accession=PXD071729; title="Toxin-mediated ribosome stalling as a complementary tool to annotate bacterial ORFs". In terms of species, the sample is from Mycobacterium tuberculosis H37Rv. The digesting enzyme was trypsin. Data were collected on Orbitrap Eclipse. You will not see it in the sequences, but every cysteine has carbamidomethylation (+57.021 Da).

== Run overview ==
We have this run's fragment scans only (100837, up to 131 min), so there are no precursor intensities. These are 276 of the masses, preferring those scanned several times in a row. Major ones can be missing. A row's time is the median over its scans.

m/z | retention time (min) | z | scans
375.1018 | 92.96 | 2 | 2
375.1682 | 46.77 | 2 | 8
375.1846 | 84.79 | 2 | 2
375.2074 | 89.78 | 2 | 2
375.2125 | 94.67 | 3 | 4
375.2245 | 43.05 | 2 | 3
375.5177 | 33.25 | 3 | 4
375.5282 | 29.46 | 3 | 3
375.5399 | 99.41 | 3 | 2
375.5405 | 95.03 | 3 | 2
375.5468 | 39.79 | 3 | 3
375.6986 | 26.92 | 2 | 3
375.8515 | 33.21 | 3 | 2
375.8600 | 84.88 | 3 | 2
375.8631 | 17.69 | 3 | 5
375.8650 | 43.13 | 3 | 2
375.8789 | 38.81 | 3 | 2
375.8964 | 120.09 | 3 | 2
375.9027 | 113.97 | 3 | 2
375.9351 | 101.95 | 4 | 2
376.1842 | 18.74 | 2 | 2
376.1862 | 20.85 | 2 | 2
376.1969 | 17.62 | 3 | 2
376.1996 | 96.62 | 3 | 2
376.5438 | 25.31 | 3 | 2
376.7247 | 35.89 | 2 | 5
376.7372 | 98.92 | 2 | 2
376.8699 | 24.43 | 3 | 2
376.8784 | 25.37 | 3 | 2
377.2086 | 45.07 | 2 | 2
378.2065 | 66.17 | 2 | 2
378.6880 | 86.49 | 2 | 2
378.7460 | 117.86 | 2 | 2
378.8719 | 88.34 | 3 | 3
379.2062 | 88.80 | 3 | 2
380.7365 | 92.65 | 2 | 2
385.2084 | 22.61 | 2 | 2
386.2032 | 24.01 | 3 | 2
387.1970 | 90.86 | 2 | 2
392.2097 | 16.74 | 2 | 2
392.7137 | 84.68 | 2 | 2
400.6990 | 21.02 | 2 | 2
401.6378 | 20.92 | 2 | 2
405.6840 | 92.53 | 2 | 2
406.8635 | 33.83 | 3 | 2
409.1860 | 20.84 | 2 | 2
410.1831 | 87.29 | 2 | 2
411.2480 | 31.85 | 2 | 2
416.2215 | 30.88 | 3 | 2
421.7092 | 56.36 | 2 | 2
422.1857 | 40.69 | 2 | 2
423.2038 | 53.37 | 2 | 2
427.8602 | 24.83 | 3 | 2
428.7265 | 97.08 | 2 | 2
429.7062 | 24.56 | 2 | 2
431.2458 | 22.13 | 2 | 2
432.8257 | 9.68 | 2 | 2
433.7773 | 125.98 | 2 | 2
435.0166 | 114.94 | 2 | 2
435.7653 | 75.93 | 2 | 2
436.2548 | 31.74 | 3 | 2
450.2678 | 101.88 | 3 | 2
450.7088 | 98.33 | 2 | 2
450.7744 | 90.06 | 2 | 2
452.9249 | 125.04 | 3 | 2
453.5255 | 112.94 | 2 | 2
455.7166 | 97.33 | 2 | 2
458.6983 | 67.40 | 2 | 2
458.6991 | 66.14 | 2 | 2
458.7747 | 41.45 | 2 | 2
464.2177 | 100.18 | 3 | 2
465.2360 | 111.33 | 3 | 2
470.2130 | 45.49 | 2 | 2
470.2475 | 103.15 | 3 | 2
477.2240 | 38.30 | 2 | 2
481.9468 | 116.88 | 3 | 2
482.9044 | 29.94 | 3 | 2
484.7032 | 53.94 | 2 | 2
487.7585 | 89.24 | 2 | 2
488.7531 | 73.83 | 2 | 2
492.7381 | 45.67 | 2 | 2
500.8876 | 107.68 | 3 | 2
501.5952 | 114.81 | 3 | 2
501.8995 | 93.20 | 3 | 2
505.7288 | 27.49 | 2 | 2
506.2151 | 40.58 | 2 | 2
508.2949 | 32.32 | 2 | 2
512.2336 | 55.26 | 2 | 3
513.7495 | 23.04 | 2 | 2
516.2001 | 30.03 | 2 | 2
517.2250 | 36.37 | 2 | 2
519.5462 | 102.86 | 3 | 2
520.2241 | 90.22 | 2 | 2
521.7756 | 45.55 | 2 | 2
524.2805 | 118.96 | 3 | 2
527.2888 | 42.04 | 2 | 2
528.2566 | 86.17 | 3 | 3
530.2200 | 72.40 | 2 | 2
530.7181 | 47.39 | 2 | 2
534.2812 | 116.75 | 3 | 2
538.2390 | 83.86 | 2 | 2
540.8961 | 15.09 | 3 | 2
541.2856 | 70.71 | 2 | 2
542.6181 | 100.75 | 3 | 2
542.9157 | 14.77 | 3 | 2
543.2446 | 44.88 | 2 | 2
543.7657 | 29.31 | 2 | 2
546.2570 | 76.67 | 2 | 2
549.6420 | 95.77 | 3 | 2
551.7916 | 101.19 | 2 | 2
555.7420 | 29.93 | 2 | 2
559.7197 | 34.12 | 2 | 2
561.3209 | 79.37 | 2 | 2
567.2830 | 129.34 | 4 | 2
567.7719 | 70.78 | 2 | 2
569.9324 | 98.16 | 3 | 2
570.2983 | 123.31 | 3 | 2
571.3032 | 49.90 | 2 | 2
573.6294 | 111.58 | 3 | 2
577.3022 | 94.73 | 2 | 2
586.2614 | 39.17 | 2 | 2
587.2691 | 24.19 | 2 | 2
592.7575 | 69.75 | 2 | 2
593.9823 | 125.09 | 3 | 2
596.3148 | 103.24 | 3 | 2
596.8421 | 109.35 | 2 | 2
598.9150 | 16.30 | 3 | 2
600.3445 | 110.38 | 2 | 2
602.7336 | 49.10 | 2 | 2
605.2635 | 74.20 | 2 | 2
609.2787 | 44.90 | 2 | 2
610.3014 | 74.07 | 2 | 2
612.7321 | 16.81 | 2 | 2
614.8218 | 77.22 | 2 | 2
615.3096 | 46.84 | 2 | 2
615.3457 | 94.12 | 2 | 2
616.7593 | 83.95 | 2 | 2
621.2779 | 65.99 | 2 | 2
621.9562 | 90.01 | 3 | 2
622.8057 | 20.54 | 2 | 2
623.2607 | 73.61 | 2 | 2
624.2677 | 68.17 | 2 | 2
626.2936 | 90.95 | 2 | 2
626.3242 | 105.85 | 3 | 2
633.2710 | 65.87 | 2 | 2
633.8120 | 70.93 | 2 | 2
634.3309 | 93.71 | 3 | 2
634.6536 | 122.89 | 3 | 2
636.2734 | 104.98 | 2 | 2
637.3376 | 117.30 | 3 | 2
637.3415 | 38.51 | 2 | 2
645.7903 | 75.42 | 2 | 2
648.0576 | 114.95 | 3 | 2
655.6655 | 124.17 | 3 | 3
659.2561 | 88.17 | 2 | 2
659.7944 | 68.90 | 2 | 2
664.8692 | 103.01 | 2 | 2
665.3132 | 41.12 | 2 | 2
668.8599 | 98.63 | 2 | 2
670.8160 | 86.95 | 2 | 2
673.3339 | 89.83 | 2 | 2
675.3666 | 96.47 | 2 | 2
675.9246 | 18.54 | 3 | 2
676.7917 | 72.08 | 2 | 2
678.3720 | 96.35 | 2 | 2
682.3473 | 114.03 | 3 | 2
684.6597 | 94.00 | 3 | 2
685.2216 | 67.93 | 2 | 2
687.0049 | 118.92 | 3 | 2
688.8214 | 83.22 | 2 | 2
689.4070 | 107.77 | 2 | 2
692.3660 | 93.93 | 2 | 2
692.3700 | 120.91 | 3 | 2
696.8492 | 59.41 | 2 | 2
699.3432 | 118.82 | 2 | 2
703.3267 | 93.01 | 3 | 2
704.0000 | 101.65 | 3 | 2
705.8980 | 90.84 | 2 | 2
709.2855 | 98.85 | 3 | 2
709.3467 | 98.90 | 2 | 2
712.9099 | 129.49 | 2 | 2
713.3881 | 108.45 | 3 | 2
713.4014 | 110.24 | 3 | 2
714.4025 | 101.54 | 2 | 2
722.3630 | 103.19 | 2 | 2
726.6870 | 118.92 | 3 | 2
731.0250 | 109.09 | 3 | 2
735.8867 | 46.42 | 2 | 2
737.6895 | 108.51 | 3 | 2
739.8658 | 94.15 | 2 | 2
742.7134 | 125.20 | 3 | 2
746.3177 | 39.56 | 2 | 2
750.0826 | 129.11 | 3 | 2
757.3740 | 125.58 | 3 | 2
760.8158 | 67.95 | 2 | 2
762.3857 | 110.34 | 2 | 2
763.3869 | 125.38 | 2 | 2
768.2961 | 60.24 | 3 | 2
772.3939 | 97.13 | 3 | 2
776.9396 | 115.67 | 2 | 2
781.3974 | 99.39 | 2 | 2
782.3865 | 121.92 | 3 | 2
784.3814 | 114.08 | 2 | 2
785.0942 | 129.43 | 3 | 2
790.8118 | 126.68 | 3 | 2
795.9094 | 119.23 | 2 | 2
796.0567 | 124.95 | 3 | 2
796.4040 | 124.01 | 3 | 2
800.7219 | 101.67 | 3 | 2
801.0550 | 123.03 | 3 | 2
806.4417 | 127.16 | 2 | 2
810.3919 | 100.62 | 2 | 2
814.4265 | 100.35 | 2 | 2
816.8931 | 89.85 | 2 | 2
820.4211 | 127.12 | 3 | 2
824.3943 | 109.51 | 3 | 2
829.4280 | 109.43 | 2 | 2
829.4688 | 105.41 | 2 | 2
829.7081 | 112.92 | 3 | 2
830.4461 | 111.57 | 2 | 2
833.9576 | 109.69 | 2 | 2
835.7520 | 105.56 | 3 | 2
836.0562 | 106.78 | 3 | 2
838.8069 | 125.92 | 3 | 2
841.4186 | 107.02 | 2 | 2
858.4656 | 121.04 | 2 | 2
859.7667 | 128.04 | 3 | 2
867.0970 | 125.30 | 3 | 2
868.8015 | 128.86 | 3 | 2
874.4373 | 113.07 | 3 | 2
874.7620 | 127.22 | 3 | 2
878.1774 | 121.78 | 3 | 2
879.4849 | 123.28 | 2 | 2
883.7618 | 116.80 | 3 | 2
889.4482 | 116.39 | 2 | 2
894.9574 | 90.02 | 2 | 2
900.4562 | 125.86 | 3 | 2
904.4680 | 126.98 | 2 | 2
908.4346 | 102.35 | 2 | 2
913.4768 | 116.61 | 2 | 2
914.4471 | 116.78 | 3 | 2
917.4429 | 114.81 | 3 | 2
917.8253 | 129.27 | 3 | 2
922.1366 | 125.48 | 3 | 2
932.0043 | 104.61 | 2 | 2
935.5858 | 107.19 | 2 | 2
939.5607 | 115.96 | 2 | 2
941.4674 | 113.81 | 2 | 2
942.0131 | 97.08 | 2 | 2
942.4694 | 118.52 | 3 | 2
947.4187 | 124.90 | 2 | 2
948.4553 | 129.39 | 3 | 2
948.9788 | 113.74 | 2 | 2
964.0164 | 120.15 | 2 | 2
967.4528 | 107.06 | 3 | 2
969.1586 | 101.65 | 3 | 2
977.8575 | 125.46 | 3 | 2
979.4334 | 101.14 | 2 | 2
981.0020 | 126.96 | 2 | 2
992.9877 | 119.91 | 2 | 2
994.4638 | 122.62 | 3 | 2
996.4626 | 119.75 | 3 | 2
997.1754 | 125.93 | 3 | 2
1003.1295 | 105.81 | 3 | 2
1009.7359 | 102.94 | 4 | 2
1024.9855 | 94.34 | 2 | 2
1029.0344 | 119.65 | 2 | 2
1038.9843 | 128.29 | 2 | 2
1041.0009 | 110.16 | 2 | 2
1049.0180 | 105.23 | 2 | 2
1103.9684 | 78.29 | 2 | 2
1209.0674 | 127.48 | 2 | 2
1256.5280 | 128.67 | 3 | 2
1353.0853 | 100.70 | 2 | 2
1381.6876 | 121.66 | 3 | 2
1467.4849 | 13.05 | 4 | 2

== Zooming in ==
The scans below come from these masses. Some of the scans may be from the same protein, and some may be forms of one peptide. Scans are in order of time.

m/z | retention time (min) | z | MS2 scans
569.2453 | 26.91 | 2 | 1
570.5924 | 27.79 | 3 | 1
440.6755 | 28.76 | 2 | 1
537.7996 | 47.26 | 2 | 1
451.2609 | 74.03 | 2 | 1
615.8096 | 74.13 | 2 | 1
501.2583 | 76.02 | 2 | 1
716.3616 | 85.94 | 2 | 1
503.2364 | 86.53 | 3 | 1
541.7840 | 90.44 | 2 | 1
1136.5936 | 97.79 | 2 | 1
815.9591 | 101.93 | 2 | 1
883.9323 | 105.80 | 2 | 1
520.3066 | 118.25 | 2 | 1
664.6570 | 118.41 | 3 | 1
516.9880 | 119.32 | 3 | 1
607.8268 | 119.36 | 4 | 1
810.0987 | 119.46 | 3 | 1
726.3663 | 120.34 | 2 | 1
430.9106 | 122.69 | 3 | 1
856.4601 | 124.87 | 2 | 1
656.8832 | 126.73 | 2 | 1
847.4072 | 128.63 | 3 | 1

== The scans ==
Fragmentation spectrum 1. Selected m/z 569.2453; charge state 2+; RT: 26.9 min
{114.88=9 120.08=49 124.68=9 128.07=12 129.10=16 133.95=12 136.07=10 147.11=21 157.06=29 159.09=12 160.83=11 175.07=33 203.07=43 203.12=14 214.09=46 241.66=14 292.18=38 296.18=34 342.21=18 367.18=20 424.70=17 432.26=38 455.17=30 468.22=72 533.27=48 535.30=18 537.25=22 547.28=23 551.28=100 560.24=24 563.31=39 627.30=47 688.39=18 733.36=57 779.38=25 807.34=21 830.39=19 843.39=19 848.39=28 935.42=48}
Annotation:
ion	m/z
y1	147.11
y3	432.26
y4	547.28
y5	733.36
y5(2+)	367.18
y6	848.39
y6(2+)	424.70
y7	935.42
y7(2+)	468.22
b2	203.07
y1-18	129.10
y6-18	830.39
a2	175.07
parent-18(2+)	560.24
Imm-W	159.09
Top hit: SDSDWDREK
Estimated probability: 99%
Lower-ranked matches: none in contention
Source protein: Chaperonin GroEL 1 (groEL1, P9WPE9)

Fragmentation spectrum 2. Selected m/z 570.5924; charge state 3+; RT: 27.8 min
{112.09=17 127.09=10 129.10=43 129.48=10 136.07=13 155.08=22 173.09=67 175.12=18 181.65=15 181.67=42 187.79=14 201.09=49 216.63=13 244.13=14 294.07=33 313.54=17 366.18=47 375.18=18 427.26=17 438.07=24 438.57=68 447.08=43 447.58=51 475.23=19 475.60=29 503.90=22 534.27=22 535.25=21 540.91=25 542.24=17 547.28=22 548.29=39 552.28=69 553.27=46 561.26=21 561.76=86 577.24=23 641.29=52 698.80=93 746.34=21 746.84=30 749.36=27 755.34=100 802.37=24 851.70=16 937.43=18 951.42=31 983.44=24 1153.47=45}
Annotation:
ion	m/z
y3(2+)	216.63
y4	547.28
y5	749.36
y5(2+)	375.18
y7	951.42
y9	1153.47
y9(2+)	577.24
y10(2+)	641.29
y11(2+)	698.80
y12(2+)	755.34
y12(3+)	503.90
b2	201.09
y1-18	129.10
y5-18(2+)	366.18
y12-18(2+)	746.34
y12-17(2+)	746.84
a2	173.09
Imm-R-17	112.09
Top hit: AEIDKSDSDW[Oxidation]DREK
Estimated probability: 90%
Lower-ranked matches: none in contention
Source protein: Chaperonin GroEL 1 (groEL1, P9WPE9)

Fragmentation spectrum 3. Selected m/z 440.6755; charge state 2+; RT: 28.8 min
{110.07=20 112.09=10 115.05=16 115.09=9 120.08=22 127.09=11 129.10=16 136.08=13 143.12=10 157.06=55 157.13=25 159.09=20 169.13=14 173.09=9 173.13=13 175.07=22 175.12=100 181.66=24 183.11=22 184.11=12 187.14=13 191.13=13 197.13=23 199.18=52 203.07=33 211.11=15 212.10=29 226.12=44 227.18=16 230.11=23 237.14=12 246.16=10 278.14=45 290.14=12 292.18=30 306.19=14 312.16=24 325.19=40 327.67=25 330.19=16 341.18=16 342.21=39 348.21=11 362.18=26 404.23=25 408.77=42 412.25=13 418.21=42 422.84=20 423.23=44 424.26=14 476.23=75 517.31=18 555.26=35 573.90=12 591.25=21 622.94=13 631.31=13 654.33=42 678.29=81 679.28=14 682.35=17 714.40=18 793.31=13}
Against scan 1, this peptide measures about 257.14 Da lighter. Shared peaks include that scan's b2. Shifted by that mass: that scan's y3 to 175.12 (y1 here), y4 to 290.14 (y2 here), y5 to 476.23 (y3 here), y6 to 591.25 (y4 here), y7 to 678.29 (y5 here).
Annotation:
ion	m/z
y1	175.12
y2	290.14
y3	476.23
y4	591.25
y5	678.29
y6	793.31
b2	203.07
a2	175.07
Imm-R-17	112.09
Imm-W	159.09
Top hit: SDSDWDR
Estimated probability: 99%
Lower-ranked matches: none in contention
Source protein: Chaperonin GroEL 1 (groEL1, P9WPE9)

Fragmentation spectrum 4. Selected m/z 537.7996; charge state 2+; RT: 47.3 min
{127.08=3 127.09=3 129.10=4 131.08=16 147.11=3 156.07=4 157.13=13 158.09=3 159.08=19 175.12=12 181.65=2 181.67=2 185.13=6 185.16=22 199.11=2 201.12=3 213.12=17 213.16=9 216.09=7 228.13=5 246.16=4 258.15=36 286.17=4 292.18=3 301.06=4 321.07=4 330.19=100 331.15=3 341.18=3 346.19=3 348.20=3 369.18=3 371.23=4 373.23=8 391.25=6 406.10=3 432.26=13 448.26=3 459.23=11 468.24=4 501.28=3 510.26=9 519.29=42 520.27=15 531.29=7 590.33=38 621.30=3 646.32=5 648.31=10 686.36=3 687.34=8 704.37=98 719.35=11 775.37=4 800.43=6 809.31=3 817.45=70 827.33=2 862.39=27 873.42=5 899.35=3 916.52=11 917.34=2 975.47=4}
Annotation:
ion	m/z
y1	175.12
y2	246.16
y4	432.26
y5	519.29
y6	590.33
y7	704.37
y8	817.45
y9	916.52
b2	159.08
b3	258.15
b4	371.23
y1-17	158.09
y5-18	501.28
y7-18	686.36
y7-17	687.34
y8-17	800.43
b5-17	468.24
a2	131.08
internal-VL-28	185.16
internal-VL	213.16
internal-LN	228.13
Top hit: SAVLNASSVAR
Estimated probability: 99%
Lower-ranked matches: none in contention
Source protein: Chaperonin GroEL 1 (groEL1, P9WPE9)

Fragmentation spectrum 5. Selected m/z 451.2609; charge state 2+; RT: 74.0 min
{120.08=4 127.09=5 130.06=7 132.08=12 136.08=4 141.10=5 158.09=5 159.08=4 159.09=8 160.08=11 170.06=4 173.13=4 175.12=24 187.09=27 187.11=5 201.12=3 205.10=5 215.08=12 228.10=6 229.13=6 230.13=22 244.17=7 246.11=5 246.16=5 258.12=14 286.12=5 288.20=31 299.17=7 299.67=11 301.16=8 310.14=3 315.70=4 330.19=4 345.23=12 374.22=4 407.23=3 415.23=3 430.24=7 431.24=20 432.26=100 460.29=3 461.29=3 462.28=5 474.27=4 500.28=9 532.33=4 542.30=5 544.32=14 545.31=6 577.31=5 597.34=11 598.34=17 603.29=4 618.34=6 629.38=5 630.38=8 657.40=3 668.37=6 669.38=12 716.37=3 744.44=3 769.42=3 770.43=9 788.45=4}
Annotation:
ion	m/z
y1	175.12
y2	288.20
y3	345.23
y4	474.27
y5	545.31
b2	187.11
y1-17	158.09
Top hit: VSGIAEGLR
Estimated probability: 80%
Lower-ranked matches: none in contention
Source protein: Multidrug efflux pump Tap (tap, P9WJX9), if the peptide is right
Probable co-eluting peptide: TGSLIGAAGR, 2+, precursor 451.76. Ions: b2 159.08, b3 246.11, y4 374.22, y5 431.24, y6 544.32, y7 657.40, y8 744.44

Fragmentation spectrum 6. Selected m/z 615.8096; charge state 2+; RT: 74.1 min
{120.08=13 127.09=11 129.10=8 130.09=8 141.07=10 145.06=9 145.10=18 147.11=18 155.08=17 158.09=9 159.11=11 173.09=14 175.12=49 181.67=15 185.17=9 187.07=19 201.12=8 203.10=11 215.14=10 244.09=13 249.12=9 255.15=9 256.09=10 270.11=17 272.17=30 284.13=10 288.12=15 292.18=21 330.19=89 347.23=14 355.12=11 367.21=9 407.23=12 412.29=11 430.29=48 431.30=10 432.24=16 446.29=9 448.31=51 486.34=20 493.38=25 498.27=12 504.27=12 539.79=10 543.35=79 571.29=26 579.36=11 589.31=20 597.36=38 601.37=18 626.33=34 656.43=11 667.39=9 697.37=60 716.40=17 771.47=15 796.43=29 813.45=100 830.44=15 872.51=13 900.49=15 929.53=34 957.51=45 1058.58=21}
Annotation:
ion	m/z
y1	175.12
y2	272.17
y4	498.27
y6	626.33
y7	697.37
y8	796.43
b2	187.07
b3	288.12
y1-17	158.09
y2-17	255.15
y11-18(2+)	571.29
b3-18	270.11
Imm-F	120.08
Top hit: ADTFVAGAPEPR
Estimated probability: 99%
Lower-ranked matches: none in contention
Source protein: Conserved protein (Rv3205c, O05861)
Probable co-eluting peptide: ATEGTDIPVTVK, 2+, precursor 615.83. Ions: y1 147.11, b2 173.09, y3 347.23, y5 543.35, y6 656.43, y8 872.51, y9 929.53, y10 1058.58

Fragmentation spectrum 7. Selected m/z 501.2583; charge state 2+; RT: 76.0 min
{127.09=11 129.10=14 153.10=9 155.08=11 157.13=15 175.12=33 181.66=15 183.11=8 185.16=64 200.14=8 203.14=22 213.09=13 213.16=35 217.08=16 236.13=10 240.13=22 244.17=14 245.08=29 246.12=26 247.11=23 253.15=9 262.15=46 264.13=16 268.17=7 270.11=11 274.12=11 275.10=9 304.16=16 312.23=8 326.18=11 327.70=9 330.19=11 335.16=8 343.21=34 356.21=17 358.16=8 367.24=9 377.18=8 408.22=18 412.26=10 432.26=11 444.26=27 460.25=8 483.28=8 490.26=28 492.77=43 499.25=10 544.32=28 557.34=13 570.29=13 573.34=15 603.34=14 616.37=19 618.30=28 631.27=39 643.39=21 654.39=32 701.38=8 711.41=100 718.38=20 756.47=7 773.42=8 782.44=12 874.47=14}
Annotation: no ion series assigned
Top hit: no reliable match
Some peaks fit a peptide that may have been co-isolated: QYGPLTPAR, 2+, precursor 501.77. Ions: y1 175.12, y3 343.21, y4 444.26, y5 557.34, y6 654.39, y7 711.41

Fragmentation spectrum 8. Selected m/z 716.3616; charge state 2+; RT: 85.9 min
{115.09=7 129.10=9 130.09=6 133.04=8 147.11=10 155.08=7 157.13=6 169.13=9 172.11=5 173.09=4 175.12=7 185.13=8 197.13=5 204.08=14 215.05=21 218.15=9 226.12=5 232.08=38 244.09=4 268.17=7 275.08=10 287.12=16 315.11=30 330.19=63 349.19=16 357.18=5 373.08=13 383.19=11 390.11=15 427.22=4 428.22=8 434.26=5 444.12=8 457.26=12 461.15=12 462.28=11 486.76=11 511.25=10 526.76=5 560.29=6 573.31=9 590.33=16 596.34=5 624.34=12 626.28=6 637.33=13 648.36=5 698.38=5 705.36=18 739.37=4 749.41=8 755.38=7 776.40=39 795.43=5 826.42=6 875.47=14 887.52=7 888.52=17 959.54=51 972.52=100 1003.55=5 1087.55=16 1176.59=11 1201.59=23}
Annotation:
ion	m/z
y1	147.11
y4	434.26
y6	648.36
y7	749.41
y9	959.54
y10(2+)	560.29
y11	1176.59
y12(2+)	637.33
y1-18	129.10
y1-17	130.09
Imm-C(cam)	133.04
Top hit: SAPGCPLTDVTSVK
Estimated probability: 90%
Lower-ranked matches: none in contention
Source protein: Prephenate dehydrogenase (tyrA, O69721)
Probable co-eluting peptide: ACNDPVADQLMAK, 2+, precursor 716.83. Ions: y2 218.15, b2 232.08, y3 349.19, b4 461.15, y4 462.28, y5 590.33, y6 705.36, y7 776.40, y8 875.47, y9 972.52, y10 1087.55, y11 1201.59

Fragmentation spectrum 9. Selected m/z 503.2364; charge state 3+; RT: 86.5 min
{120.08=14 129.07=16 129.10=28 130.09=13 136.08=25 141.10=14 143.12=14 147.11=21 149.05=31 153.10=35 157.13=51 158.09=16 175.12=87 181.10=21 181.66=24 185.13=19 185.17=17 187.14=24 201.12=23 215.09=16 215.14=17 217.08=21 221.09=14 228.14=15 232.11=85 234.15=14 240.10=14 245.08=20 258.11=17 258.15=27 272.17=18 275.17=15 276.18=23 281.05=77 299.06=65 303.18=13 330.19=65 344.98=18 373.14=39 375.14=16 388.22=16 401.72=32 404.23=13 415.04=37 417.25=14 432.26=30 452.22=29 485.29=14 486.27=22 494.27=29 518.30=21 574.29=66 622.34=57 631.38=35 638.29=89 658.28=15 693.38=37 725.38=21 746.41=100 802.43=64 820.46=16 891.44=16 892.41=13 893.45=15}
Annotation:
ion	m/z
y1	147.11
y2	234.15
y4	452.22
y6	638.29
b2	245.08
b3	373.14
b6	658.28
y1-18	129.10
y1-17	130.09
y4-64	388.22
y6-64	574.29
a2	217.08
Top hit: DEQIGDLVGEAM[Oxidation]SK
Estimated probability: 90%
Lower-ranked matches: none in contention
Source protein: Chaperonin GroEL 1 (groEL1, P9WPE9)

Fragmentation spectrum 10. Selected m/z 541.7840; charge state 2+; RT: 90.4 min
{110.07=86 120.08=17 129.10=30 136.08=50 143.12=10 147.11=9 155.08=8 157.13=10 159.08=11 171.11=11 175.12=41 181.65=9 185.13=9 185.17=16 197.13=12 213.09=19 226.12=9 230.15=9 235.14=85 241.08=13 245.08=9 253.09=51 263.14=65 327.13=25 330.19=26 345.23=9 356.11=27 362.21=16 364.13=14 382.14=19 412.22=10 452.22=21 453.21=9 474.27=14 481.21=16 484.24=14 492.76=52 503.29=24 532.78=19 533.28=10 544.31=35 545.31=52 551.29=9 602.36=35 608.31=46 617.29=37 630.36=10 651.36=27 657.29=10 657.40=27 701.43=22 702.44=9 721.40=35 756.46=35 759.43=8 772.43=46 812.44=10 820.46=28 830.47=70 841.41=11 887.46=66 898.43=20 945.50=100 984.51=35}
Annotation:
ion	m/z
y1	175.12
y3	345.23
y5	503.29
y6	602.36
y7	701.43
y8	830.47
y9	945.50
b2	253.09
b3	382.14
b4	481.21
b3-18	364.13
a4	453.21
parent-18(2+)	532.78
parent-17(2+)	533.28
Imm-H	110.07
Top hit: HDEVVSAAVR
Estimated probability: 99%
Lower-ranked matches: none in contention
Source protein: Conserved protein (Rv3205c, O05861)
Probable co-eluting peptide: VYVIGVGM[Oxidation]TK, 2+, precursor 541.80. Ions: y1 147.11, b2 263.14, b3 362.21, y4 452.22, y5 551.29, y6 608.31, y7 721.40, y8 820.46

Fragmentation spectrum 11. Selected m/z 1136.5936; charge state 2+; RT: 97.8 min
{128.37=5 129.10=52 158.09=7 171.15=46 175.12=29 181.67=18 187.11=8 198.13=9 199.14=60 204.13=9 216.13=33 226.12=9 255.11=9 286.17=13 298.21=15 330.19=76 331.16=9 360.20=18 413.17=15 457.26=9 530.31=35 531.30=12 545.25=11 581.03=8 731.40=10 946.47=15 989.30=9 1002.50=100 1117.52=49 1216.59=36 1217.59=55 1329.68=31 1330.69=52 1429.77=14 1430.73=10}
Annotation:
ion	m/z
y1	175.12
y3	360.20
y5	530.31
y11	1002.50
y12	1117.52
y13	1216.59
y14	1329.68
b2	199.14
b3	298.21
y1-17	158.09
a2	171.15
internal-VS	187.11
internal-SK-18	198.13
internal-SK	216.13
Top hit: VVVSKDDTVIVDGGGTAEAVANR
Estimated probability: 90%
Lower-ranked matches: none in contention
Source protein: Chaperonin GroEL 1 (groEL1, P9WPE9)

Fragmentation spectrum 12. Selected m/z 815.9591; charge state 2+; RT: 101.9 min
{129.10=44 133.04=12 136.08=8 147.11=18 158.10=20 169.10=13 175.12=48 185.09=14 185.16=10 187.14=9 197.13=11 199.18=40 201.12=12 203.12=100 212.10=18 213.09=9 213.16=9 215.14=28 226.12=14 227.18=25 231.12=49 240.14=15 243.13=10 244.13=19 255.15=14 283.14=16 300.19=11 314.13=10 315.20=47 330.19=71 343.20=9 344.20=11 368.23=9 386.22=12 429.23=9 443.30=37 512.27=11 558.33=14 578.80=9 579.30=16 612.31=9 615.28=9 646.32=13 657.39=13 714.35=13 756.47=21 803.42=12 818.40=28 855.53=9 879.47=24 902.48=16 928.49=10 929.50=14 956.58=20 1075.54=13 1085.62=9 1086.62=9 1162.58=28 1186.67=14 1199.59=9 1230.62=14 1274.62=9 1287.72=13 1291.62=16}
Annotation:
ion	m/z
y1	147.11
y3	315.20
y4	443.30
y5	558.33
y6	657.39
y7	756.47
y8	855.53
y9	956.58
y10	1085.62
y11	1186.67
y12	1287.72
b2	231.12
b3	344.20
y1-18	129.10
y2-17	201.12
a2	203.12
internal-TVV	300.19
internal-VDK	343.20
internal-ETVV	429.23
y10+i	1086.62
Top hit: MVLTTETVVVDKPAK
Estimated probability: 99%
Lower-ranked matches: none in contention
Source protein: Chaperonin GroEL 1 (groEL1, P9WPE9)
Probable co-eluting peptide: LLLESGSITAGEIGDR, 2+, precursor 815.94. Ions: y1 175.12, b2 227.18, y6 646.32, y8 818.40, y11 1075.54, y12 1162.58, y13 1291.62

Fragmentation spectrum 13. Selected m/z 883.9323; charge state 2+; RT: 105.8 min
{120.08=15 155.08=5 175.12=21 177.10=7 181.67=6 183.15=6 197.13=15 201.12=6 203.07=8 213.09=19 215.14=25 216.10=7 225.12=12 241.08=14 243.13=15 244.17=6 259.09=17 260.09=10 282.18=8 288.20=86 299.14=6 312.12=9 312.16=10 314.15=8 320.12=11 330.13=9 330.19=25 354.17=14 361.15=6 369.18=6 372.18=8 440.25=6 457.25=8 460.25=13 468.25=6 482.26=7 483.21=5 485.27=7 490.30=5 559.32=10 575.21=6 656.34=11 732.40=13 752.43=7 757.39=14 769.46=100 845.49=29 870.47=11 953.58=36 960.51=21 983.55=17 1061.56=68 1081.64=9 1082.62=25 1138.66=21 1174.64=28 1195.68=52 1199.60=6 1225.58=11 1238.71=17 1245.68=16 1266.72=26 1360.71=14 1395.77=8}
Annotation:
ion	m/z
y1	175.12
y4	490.30
y6	732.40
y7	845.49
y8	960.51
y9	1061.56
y10	1174.64
y11	1245.68
y12	1360.71
b2	203.07
b3	260.09
b6-18	575.21
internal-DGF	320.12
Imm-F	120.08
Top hit: SDGFDAITDLNQTLTR
Estimated probability: 99%
Lower-ranked matches: none in contention
Source protein: Prephenate dehydrogenase (tyrA, O69721)
Probable co-eluting peptide: ELEEAGGQALPIVGDIR, 2+, precursor 883.97. Ions: b2 243.13, y2 288.20, b3 372.18, y4 460.25, y5 559.32, y7 769.46, y9 953.58, y10 1081.64, y11 1138.66, y12 1195.68, y13 1266.72, y14 1395.77

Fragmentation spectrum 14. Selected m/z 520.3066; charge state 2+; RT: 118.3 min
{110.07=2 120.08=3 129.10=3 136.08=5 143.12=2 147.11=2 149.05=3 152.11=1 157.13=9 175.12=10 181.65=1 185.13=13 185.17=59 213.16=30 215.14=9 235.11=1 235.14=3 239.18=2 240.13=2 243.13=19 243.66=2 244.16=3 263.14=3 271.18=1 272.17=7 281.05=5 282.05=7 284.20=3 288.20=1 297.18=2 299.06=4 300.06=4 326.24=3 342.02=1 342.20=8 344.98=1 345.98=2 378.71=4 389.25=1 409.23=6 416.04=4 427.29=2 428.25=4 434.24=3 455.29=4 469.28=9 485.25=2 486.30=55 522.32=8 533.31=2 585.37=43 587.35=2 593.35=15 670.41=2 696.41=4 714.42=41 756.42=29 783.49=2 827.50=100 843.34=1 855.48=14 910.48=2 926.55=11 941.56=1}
Annotation:
ion	m/z
y1	175.12
y2	272.17
y3	409.23
y4	522.32
y5	593.35
y5(2+)	297.18
y6	756.42
y6(2+)	378.71
y7	855.48
y7(2+)	428.25
b2	185.13
b3	284.20
a2	157.13
internal-YALH	485.25
Imm-H	110.07
Imm-Y	136.08
Top hit: LAVYALHPR
Estimated probability: 99%
Lower-ranked matches: none in contention
Source protein: Conserved protein (Rv3205c, O05861)
Probable co-eluting peptide: LVLEVPTLR, 2+, precursor 520.33. Ions: b2 213.16, y2 288.20, b3 326.24, y3 389.25, b4 455.29, y4 486.30, y5 585.37, y6 714.42, y7 827.50

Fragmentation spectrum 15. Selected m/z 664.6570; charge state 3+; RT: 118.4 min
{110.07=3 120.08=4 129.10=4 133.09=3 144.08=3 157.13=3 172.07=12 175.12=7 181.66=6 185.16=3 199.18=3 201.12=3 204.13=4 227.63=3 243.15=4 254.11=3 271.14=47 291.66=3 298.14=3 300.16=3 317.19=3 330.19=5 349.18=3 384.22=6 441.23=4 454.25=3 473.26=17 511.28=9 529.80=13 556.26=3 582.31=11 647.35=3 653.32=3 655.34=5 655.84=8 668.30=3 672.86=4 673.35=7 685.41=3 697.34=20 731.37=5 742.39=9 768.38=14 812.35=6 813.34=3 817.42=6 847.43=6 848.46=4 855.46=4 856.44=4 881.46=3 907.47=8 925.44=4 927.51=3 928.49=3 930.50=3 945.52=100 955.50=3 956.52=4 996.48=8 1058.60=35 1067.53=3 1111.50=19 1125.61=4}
Annotation:
ion	m/z
y1	175.12
y3	317.19
y4	454.25
y4(2+)	227.63
y5	511.28
y6	582.31
y6(2+)	291.66
y7	697.34
y7(2+)	349.18
y8	768.38
y9	881.46
y9(2+)	441.23
y11	1067.53
y15(2+)	731.37
b6	668.30
b8	812.35
b9	925.44
b10	996.48
b11	1111.50
b11(2+)	556.26
b3-18	298.14
internal-IAD	300.16
Imm-H	110.07
Top hit: DSLQSHGSIADLADAGHAAR
Estimated probability: 99%
Lower-ranked matches: none in contention
Source protein: Prephenate dehydrogenase (tyrA, O69721)

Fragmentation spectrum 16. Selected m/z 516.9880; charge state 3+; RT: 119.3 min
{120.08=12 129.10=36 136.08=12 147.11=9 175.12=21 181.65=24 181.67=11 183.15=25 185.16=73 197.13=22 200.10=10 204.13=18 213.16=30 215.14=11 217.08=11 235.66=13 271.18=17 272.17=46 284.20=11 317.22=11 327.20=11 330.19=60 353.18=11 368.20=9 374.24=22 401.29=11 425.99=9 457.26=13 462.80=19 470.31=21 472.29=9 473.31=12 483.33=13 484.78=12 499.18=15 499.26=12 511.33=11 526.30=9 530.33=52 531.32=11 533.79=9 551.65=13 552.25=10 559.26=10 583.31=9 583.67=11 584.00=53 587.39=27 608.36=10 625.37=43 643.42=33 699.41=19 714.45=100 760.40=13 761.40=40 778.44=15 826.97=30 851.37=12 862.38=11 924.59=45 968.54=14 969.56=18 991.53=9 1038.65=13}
Annotation:
ion	m/z
y1	147.11
y2	204.13
y3	317.22
y4	374.24
y5	473.31
y6	530.33
y7	643.42
y8	714.45
y10	924.59
y10(2+)	462.80
b2	213.16
b3	284.20
b6	511.33
b7	625.37
y1-18	129.10
a2	185.16
a6	483.33
internal-AAG	200.10
internal-LGVG	327.20
internal-GVNP	368.20
Top hit: LVAAGVNPIALGVGIGK
Estimated probability: 99%
Lower-ranked matches: none in contention
Source protein: Chaperonin GroEL 1 (groEL1, P9WPE9)

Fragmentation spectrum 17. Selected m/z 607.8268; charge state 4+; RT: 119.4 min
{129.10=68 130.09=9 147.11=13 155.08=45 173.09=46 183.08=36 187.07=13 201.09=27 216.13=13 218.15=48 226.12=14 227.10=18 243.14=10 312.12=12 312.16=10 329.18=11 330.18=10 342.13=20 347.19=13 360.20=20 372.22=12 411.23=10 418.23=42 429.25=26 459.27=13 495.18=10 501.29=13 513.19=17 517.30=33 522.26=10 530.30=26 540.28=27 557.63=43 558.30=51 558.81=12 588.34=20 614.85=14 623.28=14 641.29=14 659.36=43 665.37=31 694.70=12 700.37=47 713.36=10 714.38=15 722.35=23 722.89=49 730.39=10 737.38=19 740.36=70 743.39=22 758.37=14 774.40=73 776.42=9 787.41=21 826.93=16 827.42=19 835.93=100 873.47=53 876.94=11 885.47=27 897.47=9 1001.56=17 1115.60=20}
Annotation:
ion	m/z
y3	360.20
y4	459.27
y5	530.30
y6	659.36
y6(2+)	330.18
y7	730.39
b18(2+)	885.47
y7-17	713.36
Top hit: RVVVSKDDTVIVDGGGTAEAVANR
Estimated probability: 60%
Lower-ranked matches: none in contention
Source protein: Chaperonin GroEL 1 (groEL1, P9WPE9), if the peptide is right
Probable co-eluting peptide: EAEGGSKVPEDTLNKVDAAVAEAK, 4+, precursor 607.81. Ions: y1 147.11, b2 201.09, y2 218.15, y3 347.19, y4 418.23, y5 517.30, y6 588.34, b8 758.37, y8 774.40, y9 873.47, y11 1115.60

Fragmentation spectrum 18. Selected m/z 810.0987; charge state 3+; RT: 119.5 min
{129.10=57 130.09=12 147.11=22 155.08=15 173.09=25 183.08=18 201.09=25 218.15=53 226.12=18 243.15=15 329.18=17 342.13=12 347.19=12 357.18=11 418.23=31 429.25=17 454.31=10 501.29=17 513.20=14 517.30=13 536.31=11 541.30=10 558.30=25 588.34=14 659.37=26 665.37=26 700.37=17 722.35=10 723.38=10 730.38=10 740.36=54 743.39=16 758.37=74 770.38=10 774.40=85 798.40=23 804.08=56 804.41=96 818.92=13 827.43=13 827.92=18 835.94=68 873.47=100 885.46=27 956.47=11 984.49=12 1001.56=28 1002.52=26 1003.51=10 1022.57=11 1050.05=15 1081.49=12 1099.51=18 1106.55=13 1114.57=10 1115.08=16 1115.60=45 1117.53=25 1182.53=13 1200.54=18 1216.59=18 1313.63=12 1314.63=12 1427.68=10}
Relative to scan 11, the neutral mass is about 156.10 Da heavier. The peaks in common include that scan's y12 and y13. Shifted by that mass: scan 11's b3 to 454.31 (b4 here).
Annotation:
ion	m/z
y7	730.38
y12	1117.53
y13	1216.59
b4	454.31
b18(2+)	885.46
y7-17(2+)	357.18
y11-18	984.49
y12-18	1099.51
b10-18(2+)	541.30
parent-18(3+)	804.08
parent-17(3+)	804.41
Top hit: RVVVSKDDTVIVDGGGTAEAVANR
Estimated probability: 60%
Lower-ranked matches: none in contention
Source protein: Chaperonin GroEL 1 (groEL1, P9WPE9), if the peptide is right
Probable co-eluting peptide: EAEGGSKVPEDTLNKVDAAVAEAK, 3+, precursor 810.08. Ions: y1 147.11, b2 201.09, y2 218.15, y3 347.19, y4 418.23, y5 517.30, y6 588.34, y7 659.37, b8 758.37, y8 774.40, y9 873.47, y10 1001.56, y11 1115.60, b12 1200.54

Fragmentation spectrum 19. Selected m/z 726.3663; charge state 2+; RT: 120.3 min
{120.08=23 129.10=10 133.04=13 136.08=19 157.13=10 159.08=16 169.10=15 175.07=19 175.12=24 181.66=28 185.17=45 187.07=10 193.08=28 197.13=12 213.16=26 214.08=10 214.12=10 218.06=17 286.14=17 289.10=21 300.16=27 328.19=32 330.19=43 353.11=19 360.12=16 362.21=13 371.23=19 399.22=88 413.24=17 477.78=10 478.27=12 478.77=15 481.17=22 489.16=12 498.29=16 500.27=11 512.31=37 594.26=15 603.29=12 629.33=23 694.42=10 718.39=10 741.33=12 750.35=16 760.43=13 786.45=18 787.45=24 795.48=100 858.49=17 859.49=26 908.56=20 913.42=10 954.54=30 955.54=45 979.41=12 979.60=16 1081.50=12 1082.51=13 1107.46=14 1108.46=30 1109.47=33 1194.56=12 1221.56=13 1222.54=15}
Annotation: no ion series assigned
Top hit: none found

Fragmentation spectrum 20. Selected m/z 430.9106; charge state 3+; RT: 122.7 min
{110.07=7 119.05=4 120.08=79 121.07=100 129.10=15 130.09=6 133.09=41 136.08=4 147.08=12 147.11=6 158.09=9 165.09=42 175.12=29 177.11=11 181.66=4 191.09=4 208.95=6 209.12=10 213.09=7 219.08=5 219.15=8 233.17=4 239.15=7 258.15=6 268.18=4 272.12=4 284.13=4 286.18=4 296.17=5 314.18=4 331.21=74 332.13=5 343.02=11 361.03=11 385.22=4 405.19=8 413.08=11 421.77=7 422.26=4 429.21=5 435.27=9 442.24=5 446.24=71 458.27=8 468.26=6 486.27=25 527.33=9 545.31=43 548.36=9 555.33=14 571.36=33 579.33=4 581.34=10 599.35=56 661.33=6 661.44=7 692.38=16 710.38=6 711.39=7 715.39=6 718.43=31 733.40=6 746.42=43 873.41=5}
Annotation:
ion	m/z
y1	175.12
y3	331.21
y4	446.24
y5	545.31
y6	692.38
b3	385.22
b4	486.27
b5	599.35
b6	746.42
y1-17	158.09
y3-17	314.18
y4-17	429.21
b2-17	239.15
b2-17(2+)	120.08
b4-18	468.26
b5-18	581.34
a4	458.27
a5	571.36
a6	718.43
internal-VDG	272.12
Top hit: VRETLFVDGVR
Estimated probability: 99%
Lower-ranked matches: none in contention
Source protein: Conserved protein (Rv3205c, O05861)

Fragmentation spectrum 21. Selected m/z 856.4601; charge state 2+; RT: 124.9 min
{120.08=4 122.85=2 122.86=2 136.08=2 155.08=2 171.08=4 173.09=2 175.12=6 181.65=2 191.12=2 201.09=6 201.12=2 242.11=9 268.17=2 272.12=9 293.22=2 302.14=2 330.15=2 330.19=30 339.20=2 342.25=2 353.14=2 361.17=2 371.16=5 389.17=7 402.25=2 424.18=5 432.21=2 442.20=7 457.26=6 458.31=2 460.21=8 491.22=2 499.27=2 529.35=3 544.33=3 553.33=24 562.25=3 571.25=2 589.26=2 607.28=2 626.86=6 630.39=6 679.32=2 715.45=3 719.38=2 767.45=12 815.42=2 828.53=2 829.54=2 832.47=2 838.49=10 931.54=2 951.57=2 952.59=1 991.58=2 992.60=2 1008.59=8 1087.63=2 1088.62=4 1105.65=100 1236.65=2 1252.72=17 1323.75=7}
Annotation:
ion	m/z
y1	175.12
y4	458.31
y5	529.35
y6	630.39
y7	767.45
y8	838.49
y9	951.57
y10	1008.59
y11	1105.65
y11(2+)	553.33
y12	1252.72
y12(2+)	626.86
y13	1323.75
b4	389.17
b5	460.21
b6	607.28
y10-17	991.58
y11-18	1087.63
y11-17	1088.62
y11-18(2+)	544.33
b2-18	171.08
b3-18	242.11
b4-18	371.16
b5-18	442.20
b6-18	589.26
a4	361.17
a5	432.21
internal-PG	155.08
internal-TA	173.09
internal-AE	201.09
internal-PGL	268.17
internal-AEA	272.12
internal-TAE	302.14
internal-PGLA	339.20
Imm-F	120.08
Top hit: STAEAFPGLAHTAALVR
Estimated probability: 99%
Lower-ranked matches: none in contention
Source protein: Conserved protein (Rv3205c, O05861)

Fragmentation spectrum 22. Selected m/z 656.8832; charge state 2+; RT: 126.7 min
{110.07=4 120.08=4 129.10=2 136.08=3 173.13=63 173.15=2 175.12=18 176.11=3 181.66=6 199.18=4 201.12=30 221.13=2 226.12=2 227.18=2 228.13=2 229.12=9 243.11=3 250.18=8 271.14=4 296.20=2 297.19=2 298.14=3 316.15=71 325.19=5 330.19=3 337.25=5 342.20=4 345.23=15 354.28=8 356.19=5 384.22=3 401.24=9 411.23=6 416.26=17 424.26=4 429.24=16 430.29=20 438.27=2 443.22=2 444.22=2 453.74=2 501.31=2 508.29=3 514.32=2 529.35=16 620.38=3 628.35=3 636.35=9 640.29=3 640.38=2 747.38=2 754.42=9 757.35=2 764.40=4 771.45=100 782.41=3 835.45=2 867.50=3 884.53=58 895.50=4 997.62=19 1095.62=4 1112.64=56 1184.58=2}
Annotation:
ion	m/z
y1	175.12
y3	345.23
y4	416.26
y5	529.35
y7	771.45
y8	884.53
y9	997.62
y10	1112.64
b2	201.12
b3	316.15
b4	429.24
y6-17	640.38
y7-17	754.42
y8-17	867.50
y10-17	1095.62
b3-18	298.14
b4-18	411.23
a2	173.13
a4	401.24
internal-LI-28	199.18
internal-LI	227.18
internal-IN	228.13
internal-ID	229.12
internal-NQ	243.11
internal-IDL	342.20
internal-INQ	356.19
Top hit: SIDLINQLAGLR
Estimated probability: 99%
Lower-ranked matches: none in contention
Source protein: Conserved protein (Rv3205c, O05861)

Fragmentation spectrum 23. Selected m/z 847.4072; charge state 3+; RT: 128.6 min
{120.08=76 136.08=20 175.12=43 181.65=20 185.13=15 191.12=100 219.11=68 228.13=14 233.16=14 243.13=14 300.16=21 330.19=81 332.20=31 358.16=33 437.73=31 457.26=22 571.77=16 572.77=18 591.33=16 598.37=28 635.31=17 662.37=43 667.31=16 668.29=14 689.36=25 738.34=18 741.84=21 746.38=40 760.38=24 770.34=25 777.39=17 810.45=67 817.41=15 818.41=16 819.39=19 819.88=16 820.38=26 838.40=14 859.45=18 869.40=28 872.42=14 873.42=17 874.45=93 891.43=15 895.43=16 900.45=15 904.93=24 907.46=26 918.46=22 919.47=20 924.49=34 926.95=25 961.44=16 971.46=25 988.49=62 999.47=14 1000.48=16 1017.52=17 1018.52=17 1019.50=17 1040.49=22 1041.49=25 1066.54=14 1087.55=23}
Annotation: no ion series assigned
Top hit: no confident match

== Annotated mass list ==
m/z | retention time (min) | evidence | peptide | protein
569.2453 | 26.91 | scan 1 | SDSDWDREK | groEL1
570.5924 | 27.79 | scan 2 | AEIDKSDSDW[Oxidation]DREK | groEL1
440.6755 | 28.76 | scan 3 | SDSDWDR | groEL1
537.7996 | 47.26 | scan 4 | SAVLNASSVAR | groEL1
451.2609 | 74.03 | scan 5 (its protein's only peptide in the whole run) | VSGIAEGLR (uncertain) | tap, if the peptide is right (rests on one peptide)
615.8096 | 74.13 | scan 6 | ADTFVAGAPEPR | Conserved protein (O05861)
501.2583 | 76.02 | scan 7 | not assigned | -
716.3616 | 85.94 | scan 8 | SAPGCPLTDVTSVK | tyrA
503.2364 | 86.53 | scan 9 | DEQIGDLVGEAM[Oxidation]SK | groEL1
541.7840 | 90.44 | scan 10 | HDEVVSAAVR | Conserved protein (O05861)
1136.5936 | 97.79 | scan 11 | VVVSKDDTVIVDGGGTAEAVANR | groEL1
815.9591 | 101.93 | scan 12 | MVLTTETVVVDKPAK | groEL1
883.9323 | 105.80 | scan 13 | SDGFDAITDLNQTLTR | tyrA
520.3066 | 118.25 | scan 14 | LAVYALHPR | Conserved protein (O05861)
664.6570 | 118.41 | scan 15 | DSLQSHGSIADLADAGHAAR | tyrA
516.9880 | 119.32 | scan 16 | LVAAGVNPIALGVGIGK | groEL1
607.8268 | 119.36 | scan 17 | RVVVSKDDTVIVDGGGTAEAVANR (uncertain) | groEL1, if the peptide is right
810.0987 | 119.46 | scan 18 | RVVVSKDDTVIVDGGGTAEAVANR (uncertain) | groEL1, if the peptide is right
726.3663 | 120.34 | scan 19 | not assigned | -
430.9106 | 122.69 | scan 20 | VRETLFVDGVR | Conserved protein (O05861)
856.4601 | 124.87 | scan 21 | STAEAFPGLAHTAALVR | Conserved protein (O05861)
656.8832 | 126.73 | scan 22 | SIDLINQLAGLR | Conserved protein (O05861)
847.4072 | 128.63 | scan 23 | not assigned | -

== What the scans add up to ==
- Scans 1, 2, 3, 4, 9, 11, 12 and 16: 8 peptides of Chaperonin GroEL 1 (groEL1, P9WPE9). These scans cover residues 105-121, 153-166, 321-343, 349-362 and 502-527 of its 539 residues. Scans 17 and 18 may belong here too.
- Scans 6, 10, 14, 20, 21 and 22: 6 peptides of Conserved protein (Rv3205c, O05861). These scans cover residues 62-72, 91-112, 172-183 and 264-289 of its 292 residues.
- Scans 8, 13 and 15: 3 peptides of Prephenate dehydrogenase (tyrA, O69721). These scans cover residues 48-63, 90-103 and 258-277 of its 323 residues.